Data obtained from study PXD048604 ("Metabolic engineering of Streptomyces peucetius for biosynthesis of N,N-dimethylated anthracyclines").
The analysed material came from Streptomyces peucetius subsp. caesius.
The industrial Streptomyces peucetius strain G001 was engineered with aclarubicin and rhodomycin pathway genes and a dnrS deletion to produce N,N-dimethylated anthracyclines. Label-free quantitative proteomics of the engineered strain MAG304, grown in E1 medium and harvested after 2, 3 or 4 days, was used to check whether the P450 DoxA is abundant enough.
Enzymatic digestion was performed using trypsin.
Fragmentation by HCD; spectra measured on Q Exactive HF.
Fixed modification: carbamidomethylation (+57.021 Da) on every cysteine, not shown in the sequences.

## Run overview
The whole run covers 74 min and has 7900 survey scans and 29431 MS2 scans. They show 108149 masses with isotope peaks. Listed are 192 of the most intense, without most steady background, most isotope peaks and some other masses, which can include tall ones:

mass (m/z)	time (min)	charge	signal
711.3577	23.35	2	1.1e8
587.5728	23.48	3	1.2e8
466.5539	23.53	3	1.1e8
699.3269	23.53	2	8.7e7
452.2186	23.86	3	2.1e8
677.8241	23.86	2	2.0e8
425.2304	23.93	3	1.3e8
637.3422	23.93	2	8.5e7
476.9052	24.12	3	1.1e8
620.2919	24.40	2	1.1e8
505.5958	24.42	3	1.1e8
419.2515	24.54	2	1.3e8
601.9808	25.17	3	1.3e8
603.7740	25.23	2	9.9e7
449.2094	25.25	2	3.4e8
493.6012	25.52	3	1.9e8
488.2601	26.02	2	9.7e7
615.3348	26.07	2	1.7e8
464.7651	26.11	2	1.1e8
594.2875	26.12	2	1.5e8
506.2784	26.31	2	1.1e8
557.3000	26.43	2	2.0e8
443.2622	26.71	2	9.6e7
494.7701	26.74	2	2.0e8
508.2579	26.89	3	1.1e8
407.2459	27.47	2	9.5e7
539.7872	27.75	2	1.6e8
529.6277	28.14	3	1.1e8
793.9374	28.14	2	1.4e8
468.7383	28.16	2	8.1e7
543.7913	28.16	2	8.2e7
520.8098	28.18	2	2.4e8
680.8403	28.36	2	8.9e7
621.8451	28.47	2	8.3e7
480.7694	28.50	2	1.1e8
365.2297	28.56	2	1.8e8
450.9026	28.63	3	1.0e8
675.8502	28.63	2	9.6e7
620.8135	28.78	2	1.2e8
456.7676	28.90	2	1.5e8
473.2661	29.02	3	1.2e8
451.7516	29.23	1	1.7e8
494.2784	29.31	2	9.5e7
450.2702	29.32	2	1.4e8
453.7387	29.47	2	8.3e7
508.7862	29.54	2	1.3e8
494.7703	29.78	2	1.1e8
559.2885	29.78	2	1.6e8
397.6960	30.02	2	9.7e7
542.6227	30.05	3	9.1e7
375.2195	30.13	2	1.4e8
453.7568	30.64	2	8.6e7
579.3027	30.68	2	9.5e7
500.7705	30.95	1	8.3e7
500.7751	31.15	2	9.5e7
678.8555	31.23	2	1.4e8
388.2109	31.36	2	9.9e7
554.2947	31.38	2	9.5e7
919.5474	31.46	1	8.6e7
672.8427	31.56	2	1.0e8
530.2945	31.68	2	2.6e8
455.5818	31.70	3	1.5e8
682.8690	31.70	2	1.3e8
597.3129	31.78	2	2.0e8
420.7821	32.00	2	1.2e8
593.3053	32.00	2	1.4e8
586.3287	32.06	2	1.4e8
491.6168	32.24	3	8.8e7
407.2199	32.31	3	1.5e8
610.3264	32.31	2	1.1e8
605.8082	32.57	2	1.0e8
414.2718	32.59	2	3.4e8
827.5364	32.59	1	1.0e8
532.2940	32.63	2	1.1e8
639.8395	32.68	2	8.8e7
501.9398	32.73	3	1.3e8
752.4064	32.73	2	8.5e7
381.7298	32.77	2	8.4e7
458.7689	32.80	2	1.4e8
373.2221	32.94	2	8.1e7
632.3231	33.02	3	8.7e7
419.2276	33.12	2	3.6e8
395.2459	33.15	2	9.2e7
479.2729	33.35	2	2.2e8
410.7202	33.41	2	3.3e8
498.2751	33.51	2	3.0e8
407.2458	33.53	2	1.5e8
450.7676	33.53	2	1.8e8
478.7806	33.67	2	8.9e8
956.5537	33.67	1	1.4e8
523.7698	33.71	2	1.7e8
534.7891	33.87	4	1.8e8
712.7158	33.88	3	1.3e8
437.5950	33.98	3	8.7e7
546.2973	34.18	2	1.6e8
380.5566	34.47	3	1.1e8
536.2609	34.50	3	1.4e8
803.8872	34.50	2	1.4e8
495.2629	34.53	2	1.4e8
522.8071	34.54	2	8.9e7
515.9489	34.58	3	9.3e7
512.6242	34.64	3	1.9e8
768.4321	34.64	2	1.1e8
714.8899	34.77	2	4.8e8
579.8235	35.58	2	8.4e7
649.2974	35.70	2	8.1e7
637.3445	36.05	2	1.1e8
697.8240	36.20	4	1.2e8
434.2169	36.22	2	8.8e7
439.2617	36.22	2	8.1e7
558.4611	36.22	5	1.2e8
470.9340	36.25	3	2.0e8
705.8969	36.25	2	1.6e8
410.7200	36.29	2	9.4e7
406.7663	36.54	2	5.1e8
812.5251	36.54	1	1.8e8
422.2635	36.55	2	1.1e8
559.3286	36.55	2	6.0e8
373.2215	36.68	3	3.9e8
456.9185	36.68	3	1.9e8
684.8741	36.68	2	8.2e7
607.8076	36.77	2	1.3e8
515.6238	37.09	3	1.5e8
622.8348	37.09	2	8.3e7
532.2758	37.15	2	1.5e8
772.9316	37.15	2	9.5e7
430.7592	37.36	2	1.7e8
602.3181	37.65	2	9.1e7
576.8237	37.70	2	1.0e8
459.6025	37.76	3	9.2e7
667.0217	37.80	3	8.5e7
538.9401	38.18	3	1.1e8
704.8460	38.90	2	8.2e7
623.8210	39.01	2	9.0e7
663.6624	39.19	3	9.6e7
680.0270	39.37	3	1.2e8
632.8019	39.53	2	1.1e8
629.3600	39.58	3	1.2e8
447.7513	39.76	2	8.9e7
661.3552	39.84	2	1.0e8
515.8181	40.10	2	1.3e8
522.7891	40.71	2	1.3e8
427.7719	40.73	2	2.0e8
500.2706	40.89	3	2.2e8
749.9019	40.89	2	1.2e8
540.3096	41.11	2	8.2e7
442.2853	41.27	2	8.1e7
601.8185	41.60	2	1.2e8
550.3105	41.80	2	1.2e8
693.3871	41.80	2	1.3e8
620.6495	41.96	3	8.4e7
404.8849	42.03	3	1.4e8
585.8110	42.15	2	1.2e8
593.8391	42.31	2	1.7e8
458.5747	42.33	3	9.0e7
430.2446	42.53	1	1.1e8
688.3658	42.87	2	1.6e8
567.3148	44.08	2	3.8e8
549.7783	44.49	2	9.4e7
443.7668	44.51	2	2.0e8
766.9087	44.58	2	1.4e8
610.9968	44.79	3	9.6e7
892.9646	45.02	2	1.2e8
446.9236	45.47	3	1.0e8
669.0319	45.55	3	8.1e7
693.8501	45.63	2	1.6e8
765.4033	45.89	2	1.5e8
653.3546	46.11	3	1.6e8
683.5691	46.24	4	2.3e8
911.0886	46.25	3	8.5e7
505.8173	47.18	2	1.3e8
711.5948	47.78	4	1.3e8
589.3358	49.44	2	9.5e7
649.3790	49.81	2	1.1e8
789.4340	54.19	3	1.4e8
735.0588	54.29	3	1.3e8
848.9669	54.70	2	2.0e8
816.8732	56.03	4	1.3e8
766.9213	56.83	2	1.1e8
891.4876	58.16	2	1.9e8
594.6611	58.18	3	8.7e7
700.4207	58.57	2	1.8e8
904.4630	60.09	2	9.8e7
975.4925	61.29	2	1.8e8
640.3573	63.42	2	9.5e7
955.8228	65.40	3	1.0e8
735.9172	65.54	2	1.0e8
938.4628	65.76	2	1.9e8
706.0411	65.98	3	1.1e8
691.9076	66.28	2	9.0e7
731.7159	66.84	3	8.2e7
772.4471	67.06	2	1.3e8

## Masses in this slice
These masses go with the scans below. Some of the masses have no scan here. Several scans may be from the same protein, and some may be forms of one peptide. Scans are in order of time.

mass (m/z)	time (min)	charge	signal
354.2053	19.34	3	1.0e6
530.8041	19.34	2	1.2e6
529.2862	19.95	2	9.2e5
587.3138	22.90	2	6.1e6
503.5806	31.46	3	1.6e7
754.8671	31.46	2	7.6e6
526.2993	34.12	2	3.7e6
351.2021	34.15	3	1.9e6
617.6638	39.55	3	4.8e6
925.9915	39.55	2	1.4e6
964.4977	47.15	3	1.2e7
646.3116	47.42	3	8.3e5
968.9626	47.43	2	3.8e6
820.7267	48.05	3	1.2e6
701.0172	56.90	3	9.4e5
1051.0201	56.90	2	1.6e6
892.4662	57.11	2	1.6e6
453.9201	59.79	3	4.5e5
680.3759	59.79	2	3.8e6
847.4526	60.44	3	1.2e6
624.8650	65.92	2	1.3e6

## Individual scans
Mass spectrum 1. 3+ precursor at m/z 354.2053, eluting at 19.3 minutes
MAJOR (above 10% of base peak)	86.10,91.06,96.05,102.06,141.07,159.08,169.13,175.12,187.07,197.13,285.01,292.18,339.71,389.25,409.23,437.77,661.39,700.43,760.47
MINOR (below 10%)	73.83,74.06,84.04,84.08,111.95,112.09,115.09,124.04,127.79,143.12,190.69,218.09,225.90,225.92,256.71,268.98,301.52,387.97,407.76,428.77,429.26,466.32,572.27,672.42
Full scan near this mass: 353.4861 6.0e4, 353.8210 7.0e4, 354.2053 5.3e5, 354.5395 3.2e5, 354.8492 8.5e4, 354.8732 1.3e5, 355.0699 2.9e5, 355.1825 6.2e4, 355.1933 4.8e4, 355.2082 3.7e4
Fragment annotation:
175.12	y1 +R
409.23	y3 +PH
339.71	y5++ +LR
389.25	y6++ +V
437.77	y7++ +P
292.18	y7+++
187.07	b2 +GE
661.39	y5-NH3
429.26	y7-NH3++
159.08	a2
169.13	internal PV-CO
197.13	internal PV
466.32	internal PVLR
700.43	internal PVLRPH
84.04	immonium E-H2O
86.10	immonium L/I
102.06	immonium E
112.09	immonium R-NH3
First choice: GEPVLRPHR, 0.90
Source protein: Aminopeptidase N (pepN, A0ABY6I568)

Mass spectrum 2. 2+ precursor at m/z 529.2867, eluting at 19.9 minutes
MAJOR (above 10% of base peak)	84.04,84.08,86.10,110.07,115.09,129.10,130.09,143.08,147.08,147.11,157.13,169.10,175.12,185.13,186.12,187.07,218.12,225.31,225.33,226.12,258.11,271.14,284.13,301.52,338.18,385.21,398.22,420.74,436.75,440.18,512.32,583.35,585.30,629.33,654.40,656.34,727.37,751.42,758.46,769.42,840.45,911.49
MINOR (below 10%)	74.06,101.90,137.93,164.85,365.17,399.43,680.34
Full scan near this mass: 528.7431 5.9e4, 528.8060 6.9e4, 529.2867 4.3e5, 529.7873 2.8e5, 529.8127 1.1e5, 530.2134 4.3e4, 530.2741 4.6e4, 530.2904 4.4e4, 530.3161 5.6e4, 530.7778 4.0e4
Fragment annotation:
147.08	y2 +AG
218.12	y3 +A
185.13	b2 +AL
512.32	b5 +KAQ
583.35	b6 +A
654.40	b7 +A
769.42	b8 +D
385.21	b8++
840.45	b9 +A
420.74	b9++
911.49	b10 +A
271.14	y4-H2O
751.42	b8-H2O
157.13	a2
115.09	internal AA-CO
143.08	internal AA
187.07	internal AD
258.11	internal AAD
84.04	immonium Q-NH3
84.08	immonium K-NH3
86.10	immonium L/I
First choice: ALKAQAADAAAG, 0.99
Source protein: Aminopeptidase N (pepN, A0ABY6I568)

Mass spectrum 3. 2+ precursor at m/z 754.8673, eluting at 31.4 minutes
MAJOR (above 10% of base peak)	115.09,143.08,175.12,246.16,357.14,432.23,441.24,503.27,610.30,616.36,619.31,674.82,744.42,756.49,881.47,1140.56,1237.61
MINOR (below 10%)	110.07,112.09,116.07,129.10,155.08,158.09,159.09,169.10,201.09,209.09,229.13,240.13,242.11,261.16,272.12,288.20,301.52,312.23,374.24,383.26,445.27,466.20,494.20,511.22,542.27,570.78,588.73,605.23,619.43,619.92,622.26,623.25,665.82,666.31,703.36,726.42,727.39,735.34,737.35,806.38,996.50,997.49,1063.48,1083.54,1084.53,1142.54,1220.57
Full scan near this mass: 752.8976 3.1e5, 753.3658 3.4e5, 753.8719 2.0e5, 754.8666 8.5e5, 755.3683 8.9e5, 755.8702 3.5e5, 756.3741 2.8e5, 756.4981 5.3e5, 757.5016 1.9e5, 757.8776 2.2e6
Fragment annotation:
175.12	y1 +R
246.16	y2 +A
432.23	y3 +W
503.27	y4 +A
616.36	y5 +L
744.42	y6 +Q
881.47	y7 +H
441.24	y7++
996.50	y8 +D
1083.54	y9 +S
542.27	y9++
1140.56	y10 +G
570.78	y10++
1237.61	y11 +P
619.31	y11++
143.08	b2 +AA
272.12	b3 +E
158.09	y1-NH3
229.13	y2-NH3
727.39	y6-NH3
1220.57	y11-NH3
610.30	y11-H2O++
674.82	y12-H2O++
115.09	a2
155.08	internal PG
201.09	internal AE
242.11	internal PGS
357.14	internal PGSD
494.20	internal PGSDH
622.26	internal PGSDHQ
110.07	immonium H
112.09	immonium R-NH3
159.09	immonium W
First choice: AAEPGSDHQLAWAR, 0.99
Source protein: Aminopeptidase N (pepN, A0ABY6I568)

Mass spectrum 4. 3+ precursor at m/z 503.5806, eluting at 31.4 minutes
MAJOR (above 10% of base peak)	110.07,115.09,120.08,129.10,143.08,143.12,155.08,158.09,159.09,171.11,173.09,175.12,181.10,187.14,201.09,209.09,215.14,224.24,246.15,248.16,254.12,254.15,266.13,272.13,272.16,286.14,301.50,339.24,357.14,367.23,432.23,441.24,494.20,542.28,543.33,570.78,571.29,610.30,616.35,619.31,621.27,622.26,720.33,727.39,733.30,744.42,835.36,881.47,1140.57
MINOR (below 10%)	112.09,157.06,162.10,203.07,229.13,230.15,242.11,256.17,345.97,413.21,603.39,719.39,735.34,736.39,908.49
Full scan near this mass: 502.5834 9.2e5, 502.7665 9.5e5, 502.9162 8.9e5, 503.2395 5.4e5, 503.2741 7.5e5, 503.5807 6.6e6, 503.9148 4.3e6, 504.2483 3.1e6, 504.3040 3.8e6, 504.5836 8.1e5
Same neutral mass as scan 3, in a different charge state and at about the same time. Recurring here: scan 3's y5, y6, y7, y7++, y9++, y10, y10++ and y11++.
Fragment annotation:
175.12	y1 +R
246.15	y2 +A
432.23	y3 +W
616.35	y5 +LA
744.42	y6 +Q
881.47	y7 +H
441.24	y7++
542.28	y9++ +SD
1140.57	y10 +G
570.78	y10++
619.31	y11++ +P
413.21	y11+++
143.08	b2 +AA
158.09	y1-NH3
229.13	y2-NH3
727.39	y6-NH3
610.30	y11-H2O++
115.09	a2
155.08	internal PG
173.09	internal AE-CO
201.09	internal AE
203.07	internal SD
242.11	internal PGS
266.13	internal HQ
357.14	internal PGSD
494.20	internal PGSDH
622.26	internal PGSDHQ
110.07	immonium H
112.09	immonium R-NH3
159.09	immonium W
First choice: AAEPGSDHQLAWAR, 0.99
Source protein: Aminopeptidase N (pepN, A0ABY6I568)

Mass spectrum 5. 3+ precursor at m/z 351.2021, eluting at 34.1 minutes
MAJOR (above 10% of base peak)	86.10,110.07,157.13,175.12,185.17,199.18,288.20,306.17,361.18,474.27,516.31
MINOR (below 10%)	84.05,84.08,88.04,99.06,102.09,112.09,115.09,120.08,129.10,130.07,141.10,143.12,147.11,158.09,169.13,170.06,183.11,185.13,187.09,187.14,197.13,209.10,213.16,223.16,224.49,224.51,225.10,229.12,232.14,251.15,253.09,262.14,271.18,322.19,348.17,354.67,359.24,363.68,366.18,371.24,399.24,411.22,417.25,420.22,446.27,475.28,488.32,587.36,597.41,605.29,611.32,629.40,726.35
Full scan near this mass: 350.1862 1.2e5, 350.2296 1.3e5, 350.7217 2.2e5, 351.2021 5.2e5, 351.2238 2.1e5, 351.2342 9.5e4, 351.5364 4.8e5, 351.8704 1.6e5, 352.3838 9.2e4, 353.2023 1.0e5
Fragment annotation:
175.12	y1 +R
361.18	y3 +AD
474.27	y4 +L
611.32	y5 +H
306.17	y5++
726.35	y6 +D
363.68	y6++
420.22	y7++ +I
213.16	b2 +LV
158.09	y1-NH3
354.67	y6-H2O++
411.22	y7-H2O++
185.17	a2
157.13	internal LA-CO
185.13	internal LA
223.16	internal HL-CO
225.10	internal DH-CO
229.12	internal ID
251.15	internal HL
253.09	internal DH
322.19	internal HLA
86.10	immonium L/I
88.04	immonium D
110.07	immonium H
112.09	immonium R-NH3
First choice: LVIDHLADR, 0.99

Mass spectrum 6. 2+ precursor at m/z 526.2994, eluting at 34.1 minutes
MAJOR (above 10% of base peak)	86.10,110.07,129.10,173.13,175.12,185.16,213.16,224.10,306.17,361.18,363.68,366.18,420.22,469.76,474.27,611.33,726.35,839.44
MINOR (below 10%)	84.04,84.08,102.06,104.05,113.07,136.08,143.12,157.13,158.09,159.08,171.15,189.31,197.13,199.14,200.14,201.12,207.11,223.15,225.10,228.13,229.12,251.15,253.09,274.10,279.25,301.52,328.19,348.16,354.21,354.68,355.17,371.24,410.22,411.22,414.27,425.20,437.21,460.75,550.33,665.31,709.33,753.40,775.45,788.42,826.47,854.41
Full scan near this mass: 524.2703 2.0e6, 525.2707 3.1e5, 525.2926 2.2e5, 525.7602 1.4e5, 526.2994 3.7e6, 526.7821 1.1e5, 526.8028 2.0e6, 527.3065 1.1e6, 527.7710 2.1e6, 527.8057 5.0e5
The same neutral mass as scan 5, in a different charge state and at about the same time. Recurring here: that scan's y1, y3, y4, y5, y5++, y6, y6++ and y7++.
Fragment annotation:
175.12	y1 +R
361.18	y3 +AD
474.27	y4 +L
611.33	y5 +H
306.17	y5++
726.35	y6 +D
363.68	y6++
839.44	y7 +I
420.22	y7++
469.76	y8++ +V
213.16	b2 +LV
158.09	y1-NH3
709.33	y6-NH3
354.68	y6-H2O++
411.22	y7-H2O++
460.75	y8-H2O++
185.16	a2
201.12	internal ID-CO
223.15	internal HL-CO
225.10	internal DH-CO
229.12	internal ID
251.15	internal HL
253.09	internal DH
366.18	internal IDH
437.21	internal DHLA
86.10	immonium L/I
110.07	immonium H
First choice: LVIDHLADR, 0.99

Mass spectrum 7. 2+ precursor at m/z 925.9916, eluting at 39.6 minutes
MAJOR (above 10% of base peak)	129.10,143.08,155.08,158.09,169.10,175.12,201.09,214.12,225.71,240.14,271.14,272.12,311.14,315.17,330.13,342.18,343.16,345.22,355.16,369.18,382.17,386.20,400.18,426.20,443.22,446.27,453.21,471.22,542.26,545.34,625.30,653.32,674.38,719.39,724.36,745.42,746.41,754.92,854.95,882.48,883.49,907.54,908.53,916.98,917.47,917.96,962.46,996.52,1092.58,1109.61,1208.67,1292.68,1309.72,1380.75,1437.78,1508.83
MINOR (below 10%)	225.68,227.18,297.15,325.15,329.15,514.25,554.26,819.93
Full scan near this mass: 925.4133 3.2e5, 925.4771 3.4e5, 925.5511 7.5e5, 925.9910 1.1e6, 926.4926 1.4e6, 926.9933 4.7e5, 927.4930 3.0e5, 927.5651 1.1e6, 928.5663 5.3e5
Fragment annotation:
175.12	y1 +R
345.22	y3 +GL
446.27	y4 +T
545.34	y5 +V
674.38	y6 +E
745.42	y7 +A
882.48	y8 +H
996.52	y9 +N
1109.61	y10 +L
1208.67	y11 +V
1309.72	y12 +T
1380.75	y13 +A
1437.78	y14 +G
719.39	y14++
1508.83	y15 +A
754.92	y15++
854.95	y17++ +AE
143.08	b2 +AA
214.12	b3 +A
343.16	b4 +E
471.22	b6 +AG
542.26	b7 +A
158.09	y1-NH3
1092.58	y10-NH3
1292.68	y12-NH3
325.15	b4-H2O
453.21	b6-H2O
625.30	b8-H2O
724.36	b9-H2O
315.17	a4
916.98	prec-H2O++
917.47	prec-NH3++
201.09	internal AE
272.12	internal AAE
329.15	internal AEAG
First choice: AAAEAGATVLNHAEVTGLR, 0.99

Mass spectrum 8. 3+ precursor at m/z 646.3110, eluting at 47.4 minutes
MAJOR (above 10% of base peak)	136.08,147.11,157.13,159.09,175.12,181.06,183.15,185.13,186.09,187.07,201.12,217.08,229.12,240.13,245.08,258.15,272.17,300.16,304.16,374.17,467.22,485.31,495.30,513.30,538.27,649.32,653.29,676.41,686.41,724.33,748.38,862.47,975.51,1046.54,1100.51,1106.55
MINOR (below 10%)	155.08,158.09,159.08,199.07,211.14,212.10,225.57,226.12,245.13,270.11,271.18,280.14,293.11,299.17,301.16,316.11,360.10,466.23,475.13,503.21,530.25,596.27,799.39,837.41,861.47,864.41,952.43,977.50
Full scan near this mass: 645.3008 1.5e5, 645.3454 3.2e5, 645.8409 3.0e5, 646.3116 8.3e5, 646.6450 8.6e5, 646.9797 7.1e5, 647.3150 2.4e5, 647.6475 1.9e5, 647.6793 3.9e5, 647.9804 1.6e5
Fragment annotation:
175.12	y1 +R
304.16	y2 +E
467.22	y3 +Y
596.27	y4 +E
653.29	y5 +G
724.33	y6 +A
837.41	y7 +I
952.43	y8 +D
185.13	b2 +LA
513.30	b6
1100.51	b11
158.09	y1-NH3
495.30	b6-H2O
157.13	a2
485.31	a6
240.13	internal TGV-H2O
258.15	internal TGV
300.16	internal DIA
360.10	internal DED
475.13	internal DEDD
136.08	immonium Y
First choice: LAATGVLDEDDIAGEYER, 0.99
Source protein: Aminopeptidase N (pepN, A0ABY6I568)

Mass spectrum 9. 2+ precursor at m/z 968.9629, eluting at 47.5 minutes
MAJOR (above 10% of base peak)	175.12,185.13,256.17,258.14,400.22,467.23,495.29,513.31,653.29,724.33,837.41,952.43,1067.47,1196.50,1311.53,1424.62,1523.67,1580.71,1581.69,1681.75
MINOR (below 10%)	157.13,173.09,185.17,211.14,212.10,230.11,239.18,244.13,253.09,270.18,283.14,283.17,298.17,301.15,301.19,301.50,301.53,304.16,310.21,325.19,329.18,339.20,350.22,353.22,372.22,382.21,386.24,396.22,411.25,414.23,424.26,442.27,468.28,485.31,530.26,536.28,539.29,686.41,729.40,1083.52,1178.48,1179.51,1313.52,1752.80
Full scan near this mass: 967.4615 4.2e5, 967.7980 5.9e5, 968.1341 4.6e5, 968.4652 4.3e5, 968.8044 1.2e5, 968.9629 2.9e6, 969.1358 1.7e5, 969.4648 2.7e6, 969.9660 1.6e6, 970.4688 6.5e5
Same neutral mass as scan 8, at another charge and at about the same time. Shared peaks include scan 8's b6, y1, y2, y3, y5, y6, y7 and y8.
Fragment annotation:
175.12	y1 +R
304.16	y2 +E
467.23	y3 +Y
653.29	y5 +GE
724.33	y6 +A
837.41	y7 +I
952.43	y8 +D
1067.47	y9 +D
1196.50	y10 +E
1311.53	y11 +D
1424.62	y12 +L
1523.67	y13 +V
1580.71	y14 +G
1681.75	y15 +T
1752.80	y16 +A
185.13	b2 +LA
256.17	b3 +A
414.23	b5 +TG
513.31	b6 +V
1178.48	y10-H2O
339.20	b4-H2O
396.22	b5-H2O
495.29	b6-H2O
157.13	a2
386.24	a5
485.31	a6
173.09	internal AT
212.10	internal ATG-H2O
230.11	internal ATG
244.13	internal AAT
258.14	internal TGV
270.18	internal GVL
301.15	internal AATG
329.18	internal ATGV
First choice: LAATGVLDEDDIAGEYER, 0.99
Source protein: Aminopeptidase N (pepN, A0ABY6I568)

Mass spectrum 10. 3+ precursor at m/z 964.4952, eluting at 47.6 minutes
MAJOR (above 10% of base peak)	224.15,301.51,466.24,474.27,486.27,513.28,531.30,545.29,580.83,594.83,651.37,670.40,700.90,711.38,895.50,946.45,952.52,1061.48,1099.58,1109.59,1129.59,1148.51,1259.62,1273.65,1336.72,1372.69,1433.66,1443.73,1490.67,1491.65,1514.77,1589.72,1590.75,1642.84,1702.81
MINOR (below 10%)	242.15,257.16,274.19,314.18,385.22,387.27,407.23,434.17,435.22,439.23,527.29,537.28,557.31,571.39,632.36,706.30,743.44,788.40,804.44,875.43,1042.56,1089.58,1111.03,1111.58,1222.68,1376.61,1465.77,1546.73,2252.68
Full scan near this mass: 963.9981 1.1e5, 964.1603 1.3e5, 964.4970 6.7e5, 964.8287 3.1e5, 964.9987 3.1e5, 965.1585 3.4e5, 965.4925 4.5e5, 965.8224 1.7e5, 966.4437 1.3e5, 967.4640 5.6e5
Fragment annotation:
474.27	y4
788.40	y8
875.43	y9 +S
946.45	y10 +A
1061.48	y11 +D
1148.51	y12 +S
1376.61	y14 +DL
1433.66	y15 +G
1490.67	y16 +G
1589.72	y17 +V
1702.81	y18 +L
1111.03	y24++
486.27	b4
557.31	b5 +A
670.40	b6 +L
895.50	b9 +PGA
952.52	b10 +G
1089.58	b11 +H
545.29	b11++
594.83	b12++ +V
651.37	b13++ +L
700.90	b14++ +V
First choice: RTLDALPGAGHVLVGGDLSDASGAADVAER via the M+1 peak, 0.99

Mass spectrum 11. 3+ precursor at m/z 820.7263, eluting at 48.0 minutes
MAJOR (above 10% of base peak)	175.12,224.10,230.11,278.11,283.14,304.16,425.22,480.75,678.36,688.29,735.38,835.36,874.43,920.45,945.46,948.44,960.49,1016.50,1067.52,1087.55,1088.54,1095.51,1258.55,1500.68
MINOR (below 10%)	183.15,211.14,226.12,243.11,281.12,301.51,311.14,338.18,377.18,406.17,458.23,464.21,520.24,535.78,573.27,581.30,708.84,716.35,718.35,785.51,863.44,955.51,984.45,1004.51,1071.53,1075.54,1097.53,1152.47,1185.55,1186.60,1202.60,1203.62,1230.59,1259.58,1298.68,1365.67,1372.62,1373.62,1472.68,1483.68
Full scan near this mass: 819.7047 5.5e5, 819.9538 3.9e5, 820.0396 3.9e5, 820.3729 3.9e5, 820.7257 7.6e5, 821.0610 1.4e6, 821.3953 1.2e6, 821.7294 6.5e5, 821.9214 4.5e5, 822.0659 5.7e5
Fragment annotation:
175.12	y1 +R
338.18	y2 +Y
425.22	y3 +S
581.30	y5 +GV
678.36	y6 +P
735.38	y7 +G
863.44	y8 +Q
960.49	y9 +P
480.75	y9++
1088.54	y10 +Q
1202.60	y11 +N
1365.67	y12 +Y
458.23	b4
573.27	b5 +D
688.29	b6 +D
835.36	b7 +F
948.44	b8 +I
1095.51	b9 +F
1258.55	b10 +Y
1372.62	b11 +N
1500.68	b12 +Q
718.35	y7-NH3
1071.53	y10-NH3
535.78	y10-H2O++
1185.55	y11-NH3
1483.68	b12-NH3
920.45	a8
1067.52	a9
1472.68	a12
1230.59	prec++
226.12	internal QP
243.11	internal NQ
278.11	internal YN
283.14	internal FY-CO
311.14	internal FY
406.17	internal YNQ
1373.62	b11 M+1
First choice: VRSDDDFIFYNQPQGPGVSYR, 0.99

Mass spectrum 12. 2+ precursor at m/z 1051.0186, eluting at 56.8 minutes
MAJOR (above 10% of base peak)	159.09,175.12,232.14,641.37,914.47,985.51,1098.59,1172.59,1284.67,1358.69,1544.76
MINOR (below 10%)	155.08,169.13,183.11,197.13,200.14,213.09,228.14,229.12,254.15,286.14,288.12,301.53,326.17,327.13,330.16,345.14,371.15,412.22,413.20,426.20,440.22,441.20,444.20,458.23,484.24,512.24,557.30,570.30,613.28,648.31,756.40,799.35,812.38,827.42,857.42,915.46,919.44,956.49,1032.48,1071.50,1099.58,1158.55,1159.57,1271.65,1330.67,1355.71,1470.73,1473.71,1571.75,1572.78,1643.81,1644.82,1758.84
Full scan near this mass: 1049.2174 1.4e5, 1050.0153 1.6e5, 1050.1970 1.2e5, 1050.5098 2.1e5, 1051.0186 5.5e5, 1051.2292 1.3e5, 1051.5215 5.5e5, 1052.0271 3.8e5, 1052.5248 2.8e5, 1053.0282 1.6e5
Fragment annotation:
175.12	y1 +R
641.37	y6
756.40	y7 +D
914.47	y9 +SA
985.51	y10 +A
1098.59	y11 +L
1284.67	y12 +W
1355.71	y13 +A
1470.73	y14 +D
213.09	b2-H2O
326.17	b3-H2O
441.20	b4-H2O
613.28	b6-H2O
799.35	b8-H2O
229.12	internal LD
288.12	internal DAT
327.13	internal DPN
330.16	internal TLD
345.14	internal ASAD
371.15	internal SADP
159.09	immonium W
First choice: ETLDATDAWLASADPNAALR, 0.99
Source protein: Aminopeptidase N (pepN, A0ABY6I568)

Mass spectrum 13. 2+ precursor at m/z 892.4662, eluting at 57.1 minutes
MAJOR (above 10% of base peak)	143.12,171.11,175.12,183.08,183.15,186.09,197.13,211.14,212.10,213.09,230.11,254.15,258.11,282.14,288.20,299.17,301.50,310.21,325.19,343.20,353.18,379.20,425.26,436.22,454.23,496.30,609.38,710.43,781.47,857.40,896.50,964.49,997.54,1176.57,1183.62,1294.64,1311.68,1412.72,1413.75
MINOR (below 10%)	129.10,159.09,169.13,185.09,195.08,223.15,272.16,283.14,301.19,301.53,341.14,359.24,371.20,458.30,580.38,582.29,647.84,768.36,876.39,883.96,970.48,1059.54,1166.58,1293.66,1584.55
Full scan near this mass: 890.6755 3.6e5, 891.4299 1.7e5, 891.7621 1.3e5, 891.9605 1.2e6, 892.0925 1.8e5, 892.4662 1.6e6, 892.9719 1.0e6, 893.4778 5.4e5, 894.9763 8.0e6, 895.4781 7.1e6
Fragment annotation:
175.12	y1 +R
288.20	y2 +L
425.26	y3 +H
496.30	y4 +A
609.38	y5 +L
710.43	y6 +T
781.47	y7 +A
896.50	y8 +D
997.54	y9 +T
1183.62	y10 +W
1311.68	y11 +Q
1412.72	y12 +T
258.11	b3 +EAG
371.20	b4 +L
1293.66	y11-H2O
1294.64	y11-NH3
647.84	y11-NH3++
183.08	b2-H2O
353.18	b4-H2O
454.23	b5-H2O
582.29	b6-H2O
768.36	b7-H2O
230.11	a3
343.20	a4
143.12	internal GL-CO
171.11	internal GL
254.15	internal GLT-H2O
272.16	internal GLT
159.09	immonium W
First choice: EAGLTQWTDATLAHLR via the M+1 peak, 0.99
Source protein: Aminopeptidase N (pepN, A0ABY6I568)

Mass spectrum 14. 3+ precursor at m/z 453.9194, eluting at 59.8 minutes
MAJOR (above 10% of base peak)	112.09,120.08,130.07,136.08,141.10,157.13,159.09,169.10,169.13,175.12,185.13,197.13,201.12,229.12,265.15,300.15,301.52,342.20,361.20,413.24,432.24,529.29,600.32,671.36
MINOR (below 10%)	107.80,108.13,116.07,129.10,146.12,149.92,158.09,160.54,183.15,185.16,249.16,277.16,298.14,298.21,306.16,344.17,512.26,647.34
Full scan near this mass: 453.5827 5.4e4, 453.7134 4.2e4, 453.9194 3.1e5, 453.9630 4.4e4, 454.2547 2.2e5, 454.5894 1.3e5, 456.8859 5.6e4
Fragment annotation:
175.12	y1 +R
361.20	y2 +W
432.24	y3 +A
529.29	y4 +P
265.15	y4++
600.32	y5 +A
671.36	y6 +A
185.13	b2 +LA
298.21	b3 +L
413.24	b4 +D
158.09	y1-NH3
344.17	y2-NH3
512.26	y4-NH3
157.13	a2
141.10	internal AP-CO
169.10	internal AP
201.12	internal LD-CO
229.12	internal LD
249.16	internal LY-CO
277.16	internal LY
300.15	internal ALD
342.20	internal LDL
112.09	immonium R-NH3
136.08	immonium Y
159.09	immonium W
First choice: LALDLYAAPAWR, 0.99
Source protein: Aminopeptidase N (pepN, A0ABY6I568)

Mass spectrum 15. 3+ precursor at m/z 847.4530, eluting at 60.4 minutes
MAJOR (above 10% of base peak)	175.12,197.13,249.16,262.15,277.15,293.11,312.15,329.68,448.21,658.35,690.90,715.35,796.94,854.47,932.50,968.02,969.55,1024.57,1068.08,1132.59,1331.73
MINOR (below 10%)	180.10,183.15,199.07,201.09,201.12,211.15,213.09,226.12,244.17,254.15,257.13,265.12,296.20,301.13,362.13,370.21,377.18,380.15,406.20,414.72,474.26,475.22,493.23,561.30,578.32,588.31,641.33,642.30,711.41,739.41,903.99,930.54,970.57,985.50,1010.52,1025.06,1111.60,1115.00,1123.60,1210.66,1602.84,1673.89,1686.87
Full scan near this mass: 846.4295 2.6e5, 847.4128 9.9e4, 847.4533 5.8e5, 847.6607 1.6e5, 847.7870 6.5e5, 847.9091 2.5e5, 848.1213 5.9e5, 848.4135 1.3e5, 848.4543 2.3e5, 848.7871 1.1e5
Fragment annotation:
175.12	y1 +R
262.15	y2 +S
377.18	y3 +D
448.21	y4 +A
561.30	y5 +L
658.35	y6 +P
329.68	y6++
854.47	y8 +PV
1024.57	y10 +GL
1111.60	y11 +S
690.90	y13++ +RL
796.94	y15++ +PD
903.99	y17++ +VD
932.50	y18++ +G
968.02	y19++ +A
1068.08	y21++ +SL
1132.59	y22++ +E
277.15	b2 +LY
406.20	b3 +E
493.23	b4 +S
1686.87	b16
641.33	y6-NH3
739.41	y7-H2O
370.21	y7-H2O++
1123.60	y22-H2O++
475.22	b4-H2O
588.31	b5-H2O
249.16	a2
183.15	internal LP-CO
197.13	internal PV
201.12	internal SL
211.15	internal LP
213.09	internal DP
265.12	internal YE-CO
293.11	internal YE
312.15	internal VDP
362.13	internal YES-H2O
380.15	internal YES
First choice: LYESLAGVDPDRLSGLPVPLADSR, 0.99

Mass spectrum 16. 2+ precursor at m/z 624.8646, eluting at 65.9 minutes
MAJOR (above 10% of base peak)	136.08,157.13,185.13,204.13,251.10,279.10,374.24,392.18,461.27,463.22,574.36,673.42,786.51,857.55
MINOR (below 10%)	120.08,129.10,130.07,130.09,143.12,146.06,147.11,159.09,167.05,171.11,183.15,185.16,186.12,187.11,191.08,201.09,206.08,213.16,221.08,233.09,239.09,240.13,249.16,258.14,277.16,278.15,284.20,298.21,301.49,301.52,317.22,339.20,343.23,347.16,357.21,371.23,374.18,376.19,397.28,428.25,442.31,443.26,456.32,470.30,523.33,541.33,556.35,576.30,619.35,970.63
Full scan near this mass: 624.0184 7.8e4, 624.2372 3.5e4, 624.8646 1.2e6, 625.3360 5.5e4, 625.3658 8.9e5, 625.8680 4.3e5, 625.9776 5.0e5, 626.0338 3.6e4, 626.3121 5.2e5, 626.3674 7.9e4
Fragment annotation:
147.11	y1 +K
204.13	y2 +G
317.22	y3 +I
374.24	y4 +G
461.27	y5 +S
574.36	y6 +L
673.42	y7 +V
786.51	y8 +L
857.55	y9 +A
970.63	y10 +L
279.10	b2 +DY
392.18	b3 +L
463.22	b4 +A
576.30	b5 +L
129.10	y1-H2O
130.09	y1-NH3
186.12	y2-H2O
187.11	y2-NH3
357.21	y4-NH3
443.26	y5-H2O
251.10	a2
143.12	internal GI-CO
157.13	internal LA-CO
171.11	internal GI
185.13	internal LA
185.16	internal LV-CO
213.16	internal LV
240.13	internal LSG-H2O
249.16	internal YL-CO
258.14	internal LSG
277.16	internal YL
284.20	internal ALV
298.21	internal LAL
371.23	internal LSGI
397.28	internal LALV
136.08	immonium Y
First choice: DYLALVLSGIGK, 0.99
Source protein: Aminopeptidase N (pepN, A0ABY6I568)

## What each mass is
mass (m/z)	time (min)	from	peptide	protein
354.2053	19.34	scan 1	GEPVLRPHR	pepN
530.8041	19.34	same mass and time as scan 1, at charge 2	GEPVLRPHR	pepN
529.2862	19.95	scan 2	ALKAQAADAAAG	pepN
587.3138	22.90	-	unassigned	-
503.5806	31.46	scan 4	AAEPGSDHQLAWAR	pepN
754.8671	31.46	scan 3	AAEPGSDHQLAWAR	pepN
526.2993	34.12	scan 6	LVIDHLADR	-
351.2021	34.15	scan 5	LVIDHLADR	-
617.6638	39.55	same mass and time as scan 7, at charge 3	AAAEAGATVLNHAEVTGLR	-
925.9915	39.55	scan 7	AAAEAGATVLNHAEVTGLR	-
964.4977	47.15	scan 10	RTLDALPGAGHVLVGGDLSDASGAADVAER via the M+1 peak	-
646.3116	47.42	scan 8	LAATGVLDEDDIAGEYER	pepN
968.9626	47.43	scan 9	LAATGVLDEDDIAGEYER	pepN
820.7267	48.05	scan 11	VRSDDDFIFYNQPQGPGVSYR	-
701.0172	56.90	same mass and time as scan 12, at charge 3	ETLDATDAWLASADPNAALR	pepN
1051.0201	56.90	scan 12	ETLDATDAWLASADPNAALR	pepN
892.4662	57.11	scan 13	EAGLTQWTDATLAHLR via the M+1 peak	pepN
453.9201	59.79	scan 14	LALDLYAAPAWR	pepN
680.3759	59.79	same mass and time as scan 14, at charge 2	LALDLYAAPAWR	pepN
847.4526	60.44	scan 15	LYESLAGVDPDRLSGLPVPLADSR	-
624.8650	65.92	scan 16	DYLALVLSGIGK	pepN

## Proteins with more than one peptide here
- Scans 1, 2, 3, 4, 8, 9, 12, 13, 14 and 16: 8 peptides of Aminopeptidase N (pepN, A0ABY6I568). These scans cover residues 484-492, 590-601, 617-658, 700-717, 813-832 and 845-856 of its 856 residues.